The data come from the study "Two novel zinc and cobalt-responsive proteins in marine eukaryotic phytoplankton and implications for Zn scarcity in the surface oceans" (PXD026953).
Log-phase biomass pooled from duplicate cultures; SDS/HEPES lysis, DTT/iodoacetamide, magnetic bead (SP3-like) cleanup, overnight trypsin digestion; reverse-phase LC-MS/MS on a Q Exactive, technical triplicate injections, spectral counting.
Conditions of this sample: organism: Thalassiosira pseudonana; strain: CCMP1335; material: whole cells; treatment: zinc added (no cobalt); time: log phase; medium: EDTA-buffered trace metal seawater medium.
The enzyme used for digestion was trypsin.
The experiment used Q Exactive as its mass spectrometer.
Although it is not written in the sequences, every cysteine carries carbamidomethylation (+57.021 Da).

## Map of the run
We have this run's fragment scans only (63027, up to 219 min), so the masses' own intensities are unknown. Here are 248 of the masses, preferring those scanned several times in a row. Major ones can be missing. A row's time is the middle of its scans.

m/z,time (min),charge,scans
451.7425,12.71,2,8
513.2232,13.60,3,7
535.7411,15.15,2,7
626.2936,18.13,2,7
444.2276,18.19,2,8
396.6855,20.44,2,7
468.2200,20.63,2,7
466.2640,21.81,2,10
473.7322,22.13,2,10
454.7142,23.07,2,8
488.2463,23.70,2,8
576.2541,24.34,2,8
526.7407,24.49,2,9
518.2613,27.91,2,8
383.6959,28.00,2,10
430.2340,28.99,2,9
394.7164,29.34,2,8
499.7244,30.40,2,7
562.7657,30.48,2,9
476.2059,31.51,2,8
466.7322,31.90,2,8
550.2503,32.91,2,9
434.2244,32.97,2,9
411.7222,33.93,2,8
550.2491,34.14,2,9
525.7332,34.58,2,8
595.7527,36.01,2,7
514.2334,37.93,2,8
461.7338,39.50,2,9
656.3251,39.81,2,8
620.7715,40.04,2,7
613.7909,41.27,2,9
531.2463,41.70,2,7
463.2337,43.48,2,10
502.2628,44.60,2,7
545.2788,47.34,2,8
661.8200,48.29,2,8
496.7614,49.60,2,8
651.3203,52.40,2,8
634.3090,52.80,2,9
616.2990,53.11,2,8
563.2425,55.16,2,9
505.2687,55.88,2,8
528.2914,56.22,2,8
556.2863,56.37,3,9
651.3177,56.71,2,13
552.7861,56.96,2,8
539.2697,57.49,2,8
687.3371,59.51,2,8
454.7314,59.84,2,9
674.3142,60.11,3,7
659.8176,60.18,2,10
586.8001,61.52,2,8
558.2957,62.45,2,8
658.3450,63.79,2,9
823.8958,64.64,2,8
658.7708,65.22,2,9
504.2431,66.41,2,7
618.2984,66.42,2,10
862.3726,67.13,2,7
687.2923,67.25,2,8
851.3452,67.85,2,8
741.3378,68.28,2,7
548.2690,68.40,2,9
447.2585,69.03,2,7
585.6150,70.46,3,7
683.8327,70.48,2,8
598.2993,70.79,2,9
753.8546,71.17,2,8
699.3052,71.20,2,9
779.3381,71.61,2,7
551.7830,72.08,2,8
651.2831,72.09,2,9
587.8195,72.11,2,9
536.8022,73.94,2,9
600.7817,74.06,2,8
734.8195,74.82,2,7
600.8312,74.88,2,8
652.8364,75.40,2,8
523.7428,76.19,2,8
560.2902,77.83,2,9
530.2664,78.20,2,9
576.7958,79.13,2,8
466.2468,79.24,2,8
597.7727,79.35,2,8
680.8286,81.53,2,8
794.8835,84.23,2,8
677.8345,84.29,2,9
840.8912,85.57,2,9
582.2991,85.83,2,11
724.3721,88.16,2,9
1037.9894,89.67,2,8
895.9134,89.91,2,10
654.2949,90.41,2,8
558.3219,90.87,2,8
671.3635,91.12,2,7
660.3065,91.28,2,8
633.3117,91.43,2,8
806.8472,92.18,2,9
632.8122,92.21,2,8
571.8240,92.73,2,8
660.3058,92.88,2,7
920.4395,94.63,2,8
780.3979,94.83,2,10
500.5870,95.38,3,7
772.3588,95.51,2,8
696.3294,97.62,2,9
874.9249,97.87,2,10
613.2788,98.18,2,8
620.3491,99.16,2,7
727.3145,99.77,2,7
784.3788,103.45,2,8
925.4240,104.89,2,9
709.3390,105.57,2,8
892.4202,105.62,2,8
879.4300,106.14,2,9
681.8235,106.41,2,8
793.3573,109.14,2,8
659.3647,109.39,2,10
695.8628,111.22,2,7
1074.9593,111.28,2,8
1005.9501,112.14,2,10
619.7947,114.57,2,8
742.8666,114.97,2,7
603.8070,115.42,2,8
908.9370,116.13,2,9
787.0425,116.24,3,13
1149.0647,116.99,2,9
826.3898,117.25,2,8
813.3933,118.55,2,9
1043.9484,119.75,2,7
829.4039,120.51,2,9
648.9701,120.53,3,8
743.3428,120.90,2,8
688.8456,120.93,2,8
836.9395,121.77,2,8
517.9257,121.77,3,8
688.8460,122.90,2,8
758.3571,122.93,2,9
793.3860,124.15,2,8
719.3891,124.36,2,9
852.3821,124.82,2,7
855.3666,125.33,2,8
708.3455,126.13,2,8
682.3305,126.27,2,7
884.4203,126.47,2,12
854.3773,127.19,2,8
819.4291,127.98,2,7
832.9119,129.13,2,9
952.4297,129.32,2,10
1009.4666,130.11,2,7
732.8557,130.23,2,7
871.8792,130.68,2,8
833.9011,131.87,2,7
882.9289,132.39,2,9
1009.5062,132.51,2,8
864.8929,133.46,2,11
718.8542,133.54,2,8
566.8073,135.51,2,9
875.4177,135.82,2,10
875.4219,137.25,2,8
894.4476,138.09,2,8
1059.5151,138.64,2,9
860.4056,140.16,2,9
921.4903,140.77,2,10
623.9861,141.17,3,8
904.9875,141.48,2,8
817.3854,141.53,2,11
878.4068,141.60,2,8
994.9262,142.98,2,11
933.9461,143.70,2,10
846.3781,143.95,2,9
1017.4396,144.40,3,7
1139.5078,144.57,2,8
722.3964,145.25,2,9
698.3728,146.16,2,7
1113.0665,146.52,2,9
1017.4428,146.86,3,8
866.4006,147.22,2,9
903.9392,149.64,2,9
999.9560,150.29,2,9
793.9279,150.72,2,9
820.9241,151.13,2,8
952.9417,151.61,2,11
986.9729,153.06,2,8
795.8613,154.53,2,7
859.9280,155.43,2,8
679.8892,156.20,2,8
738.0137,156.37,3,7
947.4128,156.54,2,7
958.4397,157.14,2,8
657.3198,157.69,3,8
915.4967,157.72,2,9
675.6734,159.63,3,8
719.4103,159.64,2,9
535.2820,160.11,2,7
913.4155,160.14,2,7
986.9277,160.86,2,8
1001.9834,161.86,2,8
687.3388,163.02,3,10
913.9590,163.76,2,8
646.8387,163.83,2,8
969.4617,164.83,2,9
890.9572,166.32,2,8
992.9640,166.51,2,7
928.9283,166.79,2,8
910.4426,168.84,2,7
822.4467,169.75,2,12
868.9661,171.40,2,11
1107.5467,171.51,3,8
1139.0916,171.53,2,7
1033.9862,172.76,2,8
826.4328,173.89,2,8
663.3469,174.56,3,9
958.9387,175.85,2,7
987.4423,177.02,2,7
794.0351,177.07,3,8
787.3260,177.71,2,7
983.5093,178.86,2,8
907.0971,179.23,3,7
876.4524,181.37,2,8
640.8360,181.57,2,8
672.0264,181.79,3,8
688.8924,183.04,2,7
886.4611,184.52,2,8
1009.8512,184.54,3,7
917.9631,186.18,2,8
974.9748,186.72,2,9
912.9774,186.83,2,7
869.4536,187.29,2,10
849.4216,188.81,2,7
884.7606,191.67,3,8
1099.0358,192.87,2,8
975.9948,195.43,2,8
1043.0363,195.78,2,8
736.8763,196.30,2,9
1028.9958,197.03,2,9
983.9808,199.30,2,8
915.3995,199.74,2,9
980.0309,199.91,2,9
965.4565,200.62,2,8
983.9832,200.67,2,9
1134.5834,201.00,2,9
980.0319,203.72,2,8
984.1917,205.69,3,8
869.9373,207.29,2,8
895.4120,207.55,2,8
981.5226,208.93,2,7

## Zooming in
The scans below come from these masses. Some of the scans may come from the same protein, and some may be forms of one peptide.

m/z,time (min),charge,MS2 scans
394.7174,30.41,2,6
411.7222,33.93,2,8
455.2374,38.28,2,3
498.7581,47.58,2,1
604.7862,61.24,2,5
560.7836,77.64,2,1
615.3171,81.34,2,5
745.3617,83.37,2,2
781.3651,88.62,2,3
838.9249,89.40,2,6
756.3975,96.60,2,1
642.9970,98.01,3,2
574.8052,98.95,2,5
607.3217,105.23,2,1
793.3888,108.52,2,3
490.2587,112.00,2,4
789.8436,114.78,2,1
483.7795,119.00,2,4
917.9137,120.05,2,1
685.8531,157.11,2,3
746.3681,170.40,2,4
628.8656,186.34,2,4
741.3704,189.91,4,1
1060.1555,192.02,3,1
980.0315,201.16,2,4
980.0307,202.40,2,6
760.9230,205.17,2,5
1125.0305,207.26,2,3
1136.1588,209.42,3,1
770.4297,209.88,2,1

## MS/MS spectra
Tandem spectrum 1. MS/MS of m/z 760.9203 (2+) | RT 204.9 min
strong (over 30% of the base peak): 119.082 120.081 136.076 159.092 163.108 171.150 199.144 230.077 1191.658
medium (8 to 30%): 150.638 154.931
Possible identities: {"VVMPLETLLTNYK": "uncertain, 60%", "anything else": "uncertain, 40%"}
Source protein: Uncharacterized protein (THAPSDRAFT_508, B8C572, Thalassiosira pseudonana), if the peptide is right
Identified fragments: 1191.658 y10, 199.144 b2 +VV, 171.150 a2, 136.076 immonium Y

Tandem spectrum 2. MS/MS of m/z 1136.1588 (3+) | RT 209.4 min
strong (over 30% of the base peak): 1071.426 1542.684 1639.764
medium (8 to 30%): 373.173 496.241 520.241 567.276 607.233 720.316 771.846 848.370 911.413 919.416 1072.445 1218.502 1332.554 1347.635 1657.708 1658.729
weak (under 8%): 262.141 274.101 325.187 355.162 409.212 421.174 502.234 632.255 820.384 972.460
Possible identities: {"ADFSGEIGAANAELGCWDPLNFCTDQASFDK": "secure, 99%"}
Source protein: Fucoxanthin chl a/c light-harvesting protein, major type (Lhcf10, B5YM25, Thalassiosira pseudonana)
Identified fragments: 262.141 y2 +DK, 409.212 y3 +F, 496.241 y4 +S, 567.276 y5 +A, 911.413 y8 +TDQ, 1071.426 y9 +C, 1218.502 y10 +F, 1332.554 y11 +N, 1542.684 y13 +PL, 771.846 y13²⁺, 1657.708 y14 +D, 421.174 b4, 607.233 b6 +GE, 720.316 b7 +I, 848.370 b9 +GA, 919.416 b10 +A, 820.384 a9, 274.101 internal-SGE, 325.187 internal-PLN

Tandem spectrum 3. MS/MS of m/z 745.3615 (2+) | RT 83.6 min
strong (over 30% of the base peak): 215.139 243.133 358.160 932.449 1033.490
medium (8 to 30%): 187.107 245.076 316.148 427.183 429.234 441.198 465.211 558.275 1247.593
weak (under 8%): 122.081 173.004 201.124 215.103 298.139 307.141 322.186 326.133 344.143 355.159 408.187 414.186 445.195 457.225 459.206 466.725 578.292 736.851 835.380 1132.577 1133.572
Possible identities: {"IEDVTPEQLGTCK": "secure, 99%"}
Source protein: Mitochondrial chaperonin (HSP60, B5YLQ5, Thalassiosira pseudonana)
Identified fragments: 307.141 y2 +CK, 408.187 y3 +T, 465.211 y4 +G, 578.292 y5 +L, 932.449 y8 +PEQ, 466.725 y8²⁺, 1033.490 y9 +T, 1132.577 y10 +V, 1247.593 y11 +D, 243.133 b2 +IE, 358.160 b3 +D, 457.225 b4 +V, 558.275 b5 +T, 215.139 a2, 429.234 a4, 736.851 precursor-NH3²⁺, 187.107 internal-DV-CO, 201.124 internal-VT, 215.103 internal-DV, 245.076 internal-ED, 298.139 internal-DVT-H2O, 316.148 internal-DVT, 326.133 internal-EDV-H2O, 344.143 internal-EDV, 355.159 internal-PEQ, 445.195 internal-EDVT, 1133.572 y10 M+1

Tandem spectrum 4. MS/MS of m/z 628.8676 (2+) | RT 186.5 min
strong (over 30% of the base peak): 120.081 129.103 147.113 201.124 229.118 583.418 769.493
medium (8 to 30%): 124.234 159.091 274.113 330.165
Possible identities: {"LDTSAWPLLLK": "secure, 99%"}
Source protein: Uncharacterized protein (THAPSDRAFT_508, B8C572, Thalassiosira pseudonana)
Identified fragments: 147.113 y1 +K, 583.418 y5, 769.493 y6 +W, 229.118 b2 +LD, 330.165 b3 +T, 129.103 y1-H2O, 201.124 a2, 159.091 immonium W

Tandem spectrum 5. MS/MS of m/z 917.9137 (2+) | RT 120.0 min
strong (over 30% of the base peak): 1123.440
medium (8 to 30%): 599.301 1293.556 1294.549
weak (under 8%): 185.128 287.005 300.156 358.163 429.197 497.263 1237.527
Possible identities: {"IADELGLPCDDECSLK": "probable, 90%"}
Source protein: fructose-bisphosphate aldolase (ALDO2, B8BXS1, Thalassiosira pseudonana)
Identified fragments: 1123.440 y9, 1293.556 y11 +GL, 185.128 b2 +IA, 300.156 b3 +D, 429.197 b4 +E, 599.301 b6 +LG, 358.163 internal-DEL

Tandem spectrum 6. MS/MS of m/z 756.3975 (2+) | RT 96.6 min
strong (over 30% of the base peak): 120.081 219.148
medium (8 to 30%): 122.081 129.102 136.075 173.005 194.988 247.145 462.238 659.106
Possible identities: no peptide assigned

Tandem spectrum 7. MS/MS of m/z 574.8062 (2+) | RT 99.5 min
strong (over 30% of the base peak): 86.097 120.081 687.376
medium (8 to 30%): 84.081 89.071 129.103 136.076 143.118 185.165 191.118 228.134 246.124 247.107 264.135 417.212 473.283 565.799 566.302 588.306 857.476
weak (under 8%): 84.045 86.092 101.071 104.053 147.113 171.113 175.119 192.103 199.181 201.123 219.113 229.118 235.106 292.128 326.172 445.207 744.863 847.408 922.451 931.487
Possible identities: {"QYGIVDLQGR": "secure, 99%"}
Source protein: Uncharacterized protein (THAPSDRAFT_8031, B8C875, Thalassiosira pseudonana)
Identified fragments: 175.119 y1 +R, 473.283 y4 +LQG, 588.306 y5 +D, 687.376 y6 +V, 857.476 y8 +GI, 292.128 b2 +QY, 445.207 b4-NH3, 101.071 a1, 264.135 a2, 565.799 precursor-H2O²⁺, 566.302 precursor-NH3²⁺, 143.118 internal-GI-CO, 171.113 internal-GI, 201.123 internal-DL-CO, 229.118 internal-DL, 84.045 immonium Q-NH3, 86.097 immonium L/I, 136.076 immonium Y

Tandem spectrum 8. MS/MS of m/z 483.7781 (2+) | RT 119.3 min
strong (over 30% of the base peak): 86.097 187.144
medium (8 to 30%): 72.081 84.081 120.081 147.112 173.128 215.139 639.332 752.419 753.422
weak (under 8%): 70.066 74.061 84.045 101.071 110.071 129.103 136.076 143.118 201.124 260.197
Possible identities: {"TLIESYLK": "probable, 95%"}
Source protein: Thioredoxin domain-containing protein (THAPSDRAFT_37338, B8CCS4, Thalassiosira pseudonana)
Identified fragments: 147.112 y1 +K, 260.197 y2 +L, 639.332 y5 +ESY, 752.419 y6 +I, 215.139 b2 +TL, 129.103 y1-H2O, 74.061 a1, 187.144 a2, 84.045 immonium E-H2O, 84.081 immonium K-NH3, 86.097 immonium L/I, 136.076 immonium Y

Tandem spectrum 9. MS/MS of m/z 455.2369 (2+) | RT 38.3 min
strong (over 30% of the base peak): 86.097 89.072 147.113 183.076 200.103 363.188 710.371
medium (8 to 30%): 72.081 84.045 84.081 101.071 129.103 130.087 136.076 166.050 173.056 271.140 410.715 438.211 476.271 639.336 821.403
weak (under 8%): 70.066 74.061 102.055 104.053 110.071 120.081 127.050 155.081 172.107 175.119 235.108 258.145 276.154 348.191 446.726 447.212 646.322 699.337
Possible identities: {"AQAYISEK": "secure, 99%"}
Source protein: fructose-bisphosphate aldolase (ALDO2, B8BXS1, Thalassiosira pseudonana)
Identified fragments: 147.113 y1 +K, 276.154 y2 +E, 363.188 y3 +S, 476.271 y4 +I, 639.336 y5 +Y, 710.371 y6 +A, 200.103 b2 +AQ, 271.140 b3 +A, 129.103 y1-H2O, 130.087 y1-NH3, 258.145 y2-H2O, 821.403 y7-NH3, 410.715 y7-H2O²⁺, 183.076 b2-NH3, 172.107 a2, 446.726 precursor-NH3²⁺, 235.108 internal-AY, 348.191 internal-AYI, 84.045 immonium E-H2O, 84.081 immonium K-NH3, 86.097 immonium L/I, 101.071 immonium Q, 102.055 immonium E, 136.076 immonium Y

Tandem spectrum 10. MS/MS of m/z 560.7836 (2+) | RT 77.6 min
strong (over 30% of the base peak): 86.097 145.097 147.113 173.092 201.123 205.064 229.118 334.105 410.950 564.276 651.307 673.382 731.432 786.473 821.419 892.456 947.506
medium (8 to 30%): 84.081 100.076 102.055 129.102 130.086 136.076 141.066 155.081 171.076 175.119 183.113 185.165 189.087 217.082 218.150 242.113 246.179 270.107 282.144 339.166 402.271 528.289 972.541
Possible identities: {"EVAGLSPYER": "secure, 99%"}
Source protein: 60S ribosomal protein L36 (RL36, B8BZT3, Thalassiosira pseudonana)
Identified fragments: 175.119 y1 +R, 564.276 y4 +PYE, 651.307 y5 +S, 821.419 y7 +GL, 892.456 y8 +A, 229.118 b2 +EV, 282.144 b3-H2O, 339.166 b4-H2O, 102.055 a1, 201.123 a2, 86.097 immonium L/I, 136.076 immonium Y

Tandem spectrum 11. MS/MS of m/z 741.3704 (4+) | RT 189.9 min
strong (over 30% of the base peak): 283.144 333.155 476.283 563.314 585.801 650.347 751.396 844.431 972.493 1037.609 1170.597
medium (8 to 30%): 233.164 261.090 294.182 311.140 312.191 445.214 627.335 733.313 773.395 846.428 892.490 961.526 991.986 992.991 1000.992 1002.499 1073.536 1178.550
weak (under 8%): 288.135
Possible identities: no peptide assigned
Seems to contain ions of: ANFIKPYNDDPFVGHLATPITSSSLTR (4+), giving 333.155 b3, 476.283 y4, 563.314 y5, 650.347 y6, 751.396 y7, 961.526 y9, 1178.550 b10

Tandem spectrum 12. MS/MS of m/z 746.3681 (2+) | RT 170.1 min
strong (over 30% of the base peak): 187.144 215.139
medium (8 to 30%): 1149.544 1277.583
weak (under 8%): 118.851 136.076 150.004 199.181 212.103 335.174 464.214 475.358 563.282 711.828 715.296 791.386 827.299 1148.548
Possible identities: {"TIEDELEVVEGMK": "secure, 99%"}
Source protein: Mitochondrial chaperonin (HSP60, B5YLQ5, Thalassiosira pseudonana)
Identified fragments: 335.174 y3 +GMK, 464.214 y4 +E, 563.282 y5 +V, 791.386 y7 +EV, 1148.548 y10 +DEL, 1277.583 y11 +E, 215.139 b2 +TI, 187.144 a2

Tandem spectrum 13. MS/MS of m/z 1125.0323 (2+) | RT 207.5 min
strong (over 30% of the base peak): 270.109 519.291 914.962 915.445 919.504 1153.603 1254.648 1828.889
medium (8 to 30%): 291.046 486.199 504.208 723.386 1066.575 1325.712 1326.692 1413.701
Possible identities: {"EGSFPGDFSATSFPVGFGPFAK": "probable, 90%"}
Source protein: Fucoxanthin chl a/c light-harvesting protein, major type (Lhcf10, B5YM25, Thalassiosira pseudonana)
Identified fragments: 519.291 y5, 723.386 y7 +GF, 919.504 y9 +PV, 1066.575 y10 +F, 1153.603 y11 +S, 1254.648 y12 +T, 1325.712 y13 +A, 1828.889 y18, 914.962 y18²⁺, 270.109 internal-PGD, 504.208 internal-PGDFS

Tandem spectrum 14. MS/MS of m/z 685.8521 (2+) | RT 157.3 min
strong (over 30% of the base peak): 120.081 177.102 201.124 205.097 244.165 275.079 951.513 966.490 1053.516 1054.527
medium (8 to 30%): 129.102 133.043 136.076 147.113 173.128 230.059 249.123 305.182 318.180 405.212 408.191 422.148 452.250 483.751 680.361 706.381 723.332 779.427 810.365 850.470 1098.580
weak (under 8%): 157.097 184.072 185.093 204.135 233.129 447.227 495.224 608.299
Possible identities: {"GFISPYFISDPK": "secure, 99%"}
Source protein: Mitochondrial chaperonin (HSP60, B5YLQ5, Thalassiosira pseudonana)
Identified fragments: 147.113 y1 +K, 244.165 y2 +P, 706.381 y6, 966.490 y8 +PY, 483.751 y8²⁺, 1053.516 y9 +S, 205.097 b2 +GF, 318.180 b3 +I, 405.212 b4 +S, 129.102 y1-H2O, 177.102 a2, 157.097 internal-SP-CO, 173.128 internal-IS-CO, 185.093 internal-SP, 201.124 internal-IS, 408.191 internal-PYF, 495.224 internal-SPYF, 723.332 internal-PYFISD, 120.081 immonium F, 136.076 immonium Y, 1054.527 y9 M+1
Likely co-fragmented peptide: CNFTAVDIFTGK (2+), giving 204.135 y2, 275.079 b2, 305.182 y3, 422.148 b3, 452.250 y4, 680.361 y6, 779.427 y7, 850.470 y8, 951.513 y9, 1098.580 y10

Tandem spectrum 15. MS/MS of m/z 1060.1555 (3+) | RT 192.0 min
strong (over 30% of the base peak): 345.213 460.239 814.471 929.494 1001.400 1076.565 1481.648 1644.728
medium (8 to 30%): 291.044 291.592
Possible identities: {"ADTP[Oxidation]IETGFDAQNGVYCNMFDAGIIDPTK via the M+2 peak": "uncertain, 55%", "ADTPIETGFDAQNGVYCNM[Oxidation]FDAGIIDPTK via the M+2 peak": "outside chance, 25%", "ADTPIETGFDAQN[Deamidated]GVYCNM[Oxidation]FDAGIIDPTK via the M+1 peak": "outside chance, 10%"}
Source protein: Mitochondrial chaperonin (HSP60, B5YLQ5, Thalassiosira pseudonana)
Identified fragments for the leading candidate: 345.213 y3 +PTK, 460.239 y4 +D, 814.471 y8, 929.494 y9 +D, 1076.565 y10 +F, 1481.648 y13 +CNM, 1644.728 y14 +Y

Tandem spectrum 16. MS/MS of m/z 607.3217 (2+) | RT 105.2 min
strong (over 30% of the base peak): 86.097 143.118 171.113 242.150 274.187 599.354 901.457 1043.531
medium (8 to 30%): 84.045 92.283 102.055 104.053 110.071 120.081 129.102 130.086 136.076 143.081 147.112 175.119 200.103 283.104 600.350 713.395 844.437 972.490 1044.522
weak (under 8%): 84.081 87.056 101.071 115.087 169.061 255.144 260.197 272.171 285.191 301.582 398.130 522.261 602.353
Possible identities: {"AVAAGMNPLDVR": "secure, 99%"}
Source protein: Mitochondrial chaperonin (HSP60, B5YLQ5, Thalassiosira pseudonana)
Identified fragments: 175.119 y1 +R, 274.187 y2 +V, 599.354 y5 +PLD, 713.395 y6 +N, 844.437 y7 +M, 901.457 y8 +G, 972.490 y9 +A, 1043.531 y10 +A, 171.113 b2 +AV, 242.150 b3 +A, 143.118 a2, 115.087 internal-AA-CO, 143.081 internal-AA, 200.103 internal-AAG, 86.097 immonium L/I, 87.056 immonium N, 104.053 immonium M

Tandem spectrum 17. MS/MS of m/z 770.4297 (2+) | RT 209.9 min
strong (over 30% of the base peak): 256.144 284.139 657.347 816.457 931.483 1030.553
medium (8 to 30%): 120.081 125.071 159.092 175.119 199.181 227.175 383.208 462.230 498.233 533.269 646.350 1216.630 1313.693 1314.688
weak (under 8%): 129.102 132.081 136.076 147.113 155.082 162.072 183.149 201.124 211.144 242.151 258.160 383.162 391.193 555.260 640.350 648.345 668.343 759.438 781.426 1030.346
Possible identities: {"LLPWVDGLLAASER": "secure, 99%"}
Source protein: fructose-bisphosphate aldolase (ALDO2, B8BXS1, Thalassiosira pseudonana)
Identified fragments: 175.119 y1 +R, 391.193 y3 +SE, 462.230 y4 +A, 533.269 y5 +A, 646.350 y6 +L, 759.438 y7 +L, 816.457 y8 +G, 931.483 y9 +D, 1030.553 y10 +V, 1216.630 y11 +W, 1313.693 y12 +P, 657.347 y12²⁺, 227.175 b2 +LL, 781.426 b7, 648.345 y12-H2O²⁺, 199.181 a2, 183.149 internal-LP-CO, 211.144 internal-LP, 256.144 internal-PW-CO, 284.139 internal-PW, 383.208 internal-PWV, 498.233 internal-PWVD, 555.260 internal-PWVDG, 668.343 internal-PWVDGL, 159.092 immonium W, 1314.688 y12 M+1

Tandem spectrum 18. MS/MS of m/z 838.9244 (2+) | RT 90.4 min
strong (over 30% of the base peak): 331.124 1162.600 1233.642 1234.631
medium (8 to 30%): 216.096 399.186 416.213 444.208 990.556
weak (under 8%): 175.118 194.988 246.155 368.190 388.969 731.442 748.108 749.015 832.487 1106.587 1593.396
Possible identities: {"TNDIAGDGTTTATVLAR": "secure, 99%"}
Source protein: Mitochondrial chaperonin (HSP60, B5YLQ5, Thalassiosira pseudonana)
Identified fragments: 175.118 y1 +R, 246.155 y2 +A, 731.442 y7, 832.487 y8 +T, 990.556 y10 +GT, 1162.600 y12 +GD, 1233.642 y13 +A, 216.096 b2 +TN, 331.124 b3 +D, 444.208 b4 +I, 416.213 a4

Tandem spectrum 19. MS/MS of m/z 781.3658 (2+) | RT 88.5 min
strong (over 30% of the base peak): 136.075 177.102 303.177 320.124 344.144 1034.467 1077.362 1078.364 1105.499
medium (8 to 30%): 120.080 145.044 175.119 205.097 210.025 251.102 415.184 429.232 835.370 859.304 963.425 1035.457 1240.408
Possible identities: {"LDDIAAQATNMDQR": "secure, 99%"}
Source protein: Mitochondrial chaperonin (HSP60, B5YLQ5, Thalassiosira pseudonana)
Identified fragments: 175.119 y1 +R, 303.177 y2 +Q, 835.370 y7, 963.425 y8 +Q, 1034.467 y9 +A, 1105.499 y10 +A, 344.144 b3 +LDD, 415.184 internal-DDIA

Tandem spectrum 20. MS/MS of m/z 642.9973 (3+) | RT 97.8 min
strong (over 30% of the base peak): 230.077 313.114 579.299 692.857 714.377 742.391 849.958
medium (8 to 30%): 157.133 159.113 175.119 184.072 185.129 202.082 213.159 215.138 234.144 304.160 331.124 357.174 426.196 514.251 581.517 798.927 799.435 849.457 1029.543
Possible identities: {"NDTIVLDGAGEKPAIEER": "probable, 90%"}
Source protein: Mitochondrial chaperonin (HSP60, B5YLQ5, Thalassiosira pseudonana)
Identified fragments: 175.119 y1 +R, 304.160 y2 +E, 714.377 y6, 692.857 y13²⁺, 742.391 y14²⁺ +V, 798.927 y15²⁺ +I, 849.457 y16²⁺ +T, 230.077 b2 +ND, 331.124 b3 +T, 313.114 b3-H2O, 426.196 b4-H2O, 202.082 a2, 157.133 internal-AI-CO, 185.129 internal-AI, 213.159 internal-IV, 215.138 internal-TI, 357.174 internal-LDGA, 799.435 y15²⁺ M+1

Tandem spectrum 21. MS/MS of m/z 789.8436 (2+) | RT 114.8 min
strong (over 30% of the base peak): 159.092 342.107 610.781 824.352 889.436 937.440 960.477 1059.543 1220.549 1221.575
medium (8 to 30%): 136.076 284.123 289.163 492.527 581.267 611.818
Possible identities: {"WGDPADLQDYEGGR": "probable, 90%"}
Source protein: Thioredoxin domain-containing protein (THAPSDRAFT_37338, B8CCS4, Thalassiosira pseudonana)
Identified fragments: 289.163 y3 +GGR, 581.267 y5 +YE, 824.352 y7 +QD, 937.440 y8 +L, 1220.549 y11 +PAD, 610.781 y11²⁺, 284.123 internal-DPA, 136.076 immonium Y, 159.092 immonium W

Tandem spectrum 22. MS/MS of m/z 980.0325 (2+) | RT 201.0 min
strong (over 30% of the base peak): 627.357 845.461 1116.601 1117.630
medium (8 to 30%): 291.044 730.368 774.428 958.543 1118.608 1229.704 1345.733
Possible identities: {"VDISSLDLGTIAFPGANLR": "probable, 90%"}
Source protein: Uncharacterized protein (THAPSDRAFT_8031, B8C875, Thalassiosira pseudonana)
Identified fragments: 627.357 y6, 774.428 y7 +F, 845.461 y8 +A, 958.543 y9 +I, 1116.601 y11 +GT, 1229.704 y12 +L, 730.368 b7

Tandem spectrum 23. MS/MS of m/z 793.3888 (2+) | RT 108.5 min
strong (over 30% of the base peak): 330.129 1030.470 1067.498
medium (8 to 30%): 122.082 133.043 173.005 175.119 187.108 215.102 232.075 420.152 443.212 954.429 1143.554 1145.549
Possible identities: {"DVDLLNCQGPVAER": "probable, 90%"}
Source protein: Aldehyde dehydrogenase (ALD2, B5YLY2, Thalassiosira pseudonana)
Identified fragments: 175.119 y1 +R, 1030.470 y9, 1143.554 y10 +L, 215.102 b2 +DV, 330.129 b3 +D, 443.212 b4 +L, 187.108 a2, 133.043 immonium C(cam)

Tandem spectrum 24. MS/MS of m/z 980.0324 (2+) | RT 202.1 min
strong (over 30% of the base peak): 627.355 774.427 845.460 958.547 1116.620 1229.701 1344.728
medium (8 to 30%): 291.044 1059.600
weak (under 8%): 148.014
The same precursor as scan 22. The peaks in common include scan 22's y6, y7, y8, y9, y11 and y12.
Possible identities: {"VDISSLDLGTIAFPGANLR": "probable, 90%"}
Source protein: Uncharacterized protein (THAPSDRAFT_8031, B8C875, Thalassiosira pseudonana)
Identified fragments: 627.355 y6, 774.427 y7 +F, 845.460 y8 +A, 958.547 y9 +I, 1059.600 y10 +T, 1116.620 y11 +G, 1229.701 y12 +L, 1344.728 y13 +D

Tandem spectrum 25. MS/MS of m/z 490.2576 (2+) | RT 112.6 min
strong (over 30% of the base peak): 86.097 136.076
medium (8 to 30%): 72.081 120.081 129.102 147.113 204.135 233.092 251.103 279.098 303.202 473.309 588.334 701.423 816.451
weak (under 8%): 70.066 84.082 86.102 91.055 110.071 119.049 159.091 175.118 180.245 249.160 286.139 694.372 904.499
Possible identities: none found

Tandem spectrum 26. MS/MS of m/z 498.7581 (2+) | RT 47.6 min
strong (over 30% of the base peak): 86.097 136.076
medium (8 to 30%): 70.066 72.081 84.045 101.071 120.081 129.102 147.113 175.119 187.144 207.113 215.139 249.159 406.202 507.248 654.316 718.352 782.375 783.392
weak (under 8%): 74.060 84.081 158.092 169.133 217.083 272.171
Possible identities: {"LTQFTGSSR": "secure, 99%"}
Source protein: Aldehyde dehydrogenase (ALD2, B5YLY2, Thalassiosira pseudonana)
Identified fragments: 175.119 y1 +R, 406.202 y4 +GSS, 507.248 y5 +T, 654.316 y6 +F, 782.375 y7 +Q, 215.139 b2 +LT, 158.092 y1-NH3, 187.144 a2, 74.060 immonium T, 84.045 immonium Q-NH3, 86.097 immonium L/I, 101.071 immonium Q, 120.081 immonium F

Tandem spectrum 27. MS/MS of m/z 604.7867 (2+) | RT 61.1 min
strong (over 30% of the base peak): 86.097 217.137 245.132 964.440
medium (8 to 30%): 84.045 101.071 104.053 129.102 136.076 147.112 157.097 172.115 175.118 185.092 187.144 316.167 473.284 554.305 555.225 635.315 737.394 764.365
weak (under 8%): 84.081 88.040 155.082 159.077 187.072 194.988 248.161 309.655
Possible identities: {"MLAEEGACVTK": "secure, 99%"}
Source protein: Adenylate kinase active site lid domain-containing protein (THAPSDRAFT_31809, B8BTZ3, Thalassiosira pseudonana)
Identified fragments: 147.112 y1 +K, 248.161 y2 +T, 635.315 y6, 764.365 y7 +E, 964.440 y9 +AE, 245.132 b2 +ML, 316.167 b3 +A, 129.102 y1-H2O, 309.655 y6-NH3²⁺, 217.137 a2, 159.077 internal-EG-CO, 187.072 internal-EG, 84.045 immonium E-H2O, 84.081 immonium K-NH3, 86.097 immonium L/I, 104.053 immonium M

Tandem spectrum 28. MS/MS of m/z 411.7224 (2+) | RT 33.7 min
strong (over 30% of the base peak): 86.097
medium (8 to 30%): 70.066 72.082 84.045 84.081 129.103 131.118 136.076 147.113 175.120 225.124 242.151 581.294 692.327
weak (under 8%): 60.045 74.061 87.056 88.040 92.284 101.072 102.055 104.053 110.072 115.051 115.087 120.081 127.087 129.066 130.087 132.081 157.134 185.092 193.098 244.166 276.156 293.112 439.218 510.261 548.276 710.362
Possible identities: {"LQAAYEK": "secure, 99%"}
Source protein: Thioredoxin domain-containing protein (THAPSDRAFT_37338, B8CCS4, Thalassiosira pseudonana)
Identified fragments: 147.113 y1 +K, 276.156 y2 +E, 439.218 y3 +Y, 510.261 y4 +A, 581.294 y5 +A, 242.151 b2 +LQ, 129.103 y1-H2O, 130.087 y1-NH3, 692.327 y6-NH3, 225.124 b2-NH3, 293.112 internal-YE, 84.045 immonium E-H2O, 84.081 immonium K-NH3, 86.097 immonium L/I, 101.072 immonium Q, 102.055 immonium E, 136.076 immonium Y

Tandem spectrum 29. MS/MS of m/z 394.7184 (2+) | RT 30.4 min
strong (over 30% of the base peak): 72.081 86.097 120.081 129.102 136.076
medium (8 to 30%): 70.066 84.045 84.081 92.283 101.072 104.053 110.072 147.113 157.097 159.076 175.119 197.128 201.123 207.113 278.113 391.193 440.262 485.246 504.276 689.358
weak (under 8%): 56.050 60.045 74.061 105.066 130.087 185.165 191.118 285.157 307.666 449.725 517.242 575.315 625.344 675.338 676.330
Possible identities: {"VGQLTDR": "probable, 95%"}
Source protein: Uncharacterized protein (THAPSDRAFT_22117, B8C148, Thalassiosira pseudonana)
Identified fragments: 175.119 y1 +R, 391.193 y3 +TD, 504.276 y4 +L, 689.358 y6 +GQ, 157.097 b2 +VG, 285.157 b3 +Q, 307.666 y5-H2O²⁺, 129.102 a2, 72.081 immonium V, 74.061 immonium T, 84.045 immonium Q-NH3, 86.097 immonium L/I, 101.072 immonium Q

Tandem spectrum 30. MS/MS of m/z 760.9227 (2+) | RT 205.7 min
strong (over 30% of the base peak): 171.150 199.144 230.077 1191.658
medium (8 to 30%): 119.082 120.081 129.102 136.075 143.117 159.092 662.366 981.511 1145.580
Possible identities: {"VVMPLETLLTNYK": "probable, 90%"}
Source protein: Uncharacterized protein (THAPSDRAFT_508, B8C572, Thalassiosira pseudonana)
Identified fragments: 981.511 y8, 1191.658 y10 +PL, 199.144 b2 +VV, 129.102 y1-H2O, 171.150 a2, 136.075 immonium Y

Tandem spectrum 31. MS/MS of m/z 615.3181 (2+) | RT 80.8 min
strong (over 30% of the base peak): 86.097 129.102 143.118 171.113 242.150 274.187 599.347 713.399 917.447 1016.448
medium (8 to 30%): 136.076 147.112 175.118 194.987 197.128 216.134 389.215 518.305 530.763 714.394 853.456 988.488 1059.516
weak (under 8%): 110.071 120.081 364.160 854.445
Against scan 16, this peptide measures about 15.99 Da heavier. The peaks in common include that scan's b2, b3, y1, y2, y5 and y6. Shifted by that mass: scan 16's y8 to 917.447, y9 to 988.488, y10 to 1059.516.
Possible identities: {"AVAAGM[Oxidation]NPLDVR": "secure, 99%"}
Source protein: Mitochondrial chaperonin (HSP60, B5YLQ5, Thalassiosira pseudonana)
Identified fragments: 175.118 y1 +R, 274.187 y2 +V, 389.215 y3 +D, 599.347 y5 +PL, 713.399 y6 +N, 917.447 y8 +GM[Oxidation], 988.488 y9 +A, 1059.516 y10 +A, 171.113 b2 +AV, 242.150 b3 +A, 853.456 y8-CH4SO, 143.118 a2, 86.097 immonium L/I

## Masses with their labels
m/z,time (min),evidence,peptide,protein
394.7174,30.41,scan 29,VGQLTDR,Uncharacterized protein (B8C148)
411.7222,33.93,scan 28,LQAAYEK,Thioredoxin domain-containing protein (B8CCS4)
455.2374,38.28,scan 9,AQAYISEK,ALDO2
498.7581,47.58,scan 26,LTQFTGSSR,ALD2
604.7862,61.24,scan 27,MLAEEGACVTK,Adenylate kinase active site lid domain-containing protein (B8BTZ3)
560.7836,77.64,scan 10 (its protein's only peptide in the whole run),EVAGLSPYER,RL36 (rests on one peptide)
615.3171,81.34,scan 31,AVAAGM[Oxidation]NPLDVR,HSP60
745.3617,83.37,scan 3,IEDVTPEQLGTCK,HSP60
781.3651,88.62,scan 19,LDDIAAQATNMDQR,HSP60
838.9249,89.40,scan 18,TNDIAGDGTTTATVLAR,HSP60
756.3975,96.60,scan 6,unassigned,-
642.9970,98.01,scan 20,NDTIVLDGAGEKPAIEER,HSP60
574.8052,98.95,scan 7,QYGIVDLQGR,Uncharacterized protein (B8C875)
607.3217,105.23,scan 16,AVAAGMNPLDVR,HSP60
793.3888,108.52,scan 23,DVDLLNCQGPVAER,ALD2
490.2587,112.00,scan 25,unassigned,-
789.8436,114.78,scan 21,WGDPADLQDYEGGR,Thioredoxin domain-containing protein (B8CCS4)
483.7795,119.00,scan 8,TLIESYLK,Thioredoxin domain-containing protein (B8CCS4)
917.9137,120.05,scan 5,IADELGLPCDDECSLK,ALDO2
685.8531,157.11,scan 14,GFISPYFISDPK,HSP60
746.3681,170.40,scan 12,TIEDELEVVEGMK,HSP60
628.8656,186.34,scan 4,LDTSAWPLLLK,Uncharacterized protein (B8C572)
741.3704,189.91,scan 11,unassigned,-
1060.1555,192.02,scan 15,ADTP[Oxidation]IETGFDAQNGVYCNMFDAGIIDPTK via the M+2 peak (modification uncertain),HSP60
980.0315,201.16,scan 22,VDISSLDLGTIAFPGANLR,Uncharacterized protein (B8C875)
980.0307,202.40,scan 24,VDISSLDLGTIAFPGANLR,Uncharacterized protein (B8C875)
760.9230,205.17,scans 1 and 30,VVMPLETLLTNYK,Uncharacterized protein (B8C572)
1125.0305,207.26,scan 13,EGSFPGDFSATSFPVGFGPFAK,Lhcf10
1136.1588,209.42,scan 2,ADFSGEIGAANAELGCWDPLNFCTDQASFDK,Lhcf10
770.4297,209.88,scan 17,LLPWVDGLLAASER,ALDO2

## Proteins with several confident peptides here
- Scans 2 and 13: 2 peptides of Fucoxanthin chl a/c light-harvesting protein, major type (Lhcf10, B5YM25, Thalassiosira pseudonana). These scans cover residues 32-62 and 129-150 of its 201 residues.
- Scans 3, 12, 14, 15, 16, 18, 19, 20 and 31: 8 peptides of Mitochondrial chaperonin (HSP60, B5YLQ5, Thalassiosira pseudonana). These scans cover residues 82-98, 107-118, 183-195, 199-210, 310-322, 329-346, 427-440 and 475-503 of its 557 residues.
- Scans 4 and 30: 2 peptides of Uncharacterized protein (THAPSDRAFT_508, B8C572, Thalassiosira pseudonana). These scans cover residues 11-21 and 249-261 of its 458 residues. Scan 1 may belong here too.
- Scans 5, 9 and 17: 3 peptides of fructose-bisphosphate aldolase (ALDO2, B8BXS1, Thalassiosira pseudonana). These scans cover residues 36-51, 167-180 and 296-303 of its 435 residues.
- Scans 7, 22 and 24: 2 peptides of Uncharacterized protein (THAPSDRAFT_8031, B8C875, Thalassiosira pseudonana). These scans cover residues 101-129 of its 307 residues.
- Scans 8, 21 and 28: 3 peptides of Thioredoxin domain-containing protein (THAPSDRAFT_37338, B8CCS4, Thalassiosira pseudonana). These scans cover residues 93-106, 137-144 and 175-181 of its 217 residues.
- Scans 23 and 26: 2 peptides of Aldehyde dehydrogenase (ALD2, B5YLY2, Thalassiosira pseudonana). These scans cover residues 238-251 and 260-268 of its 537 residues.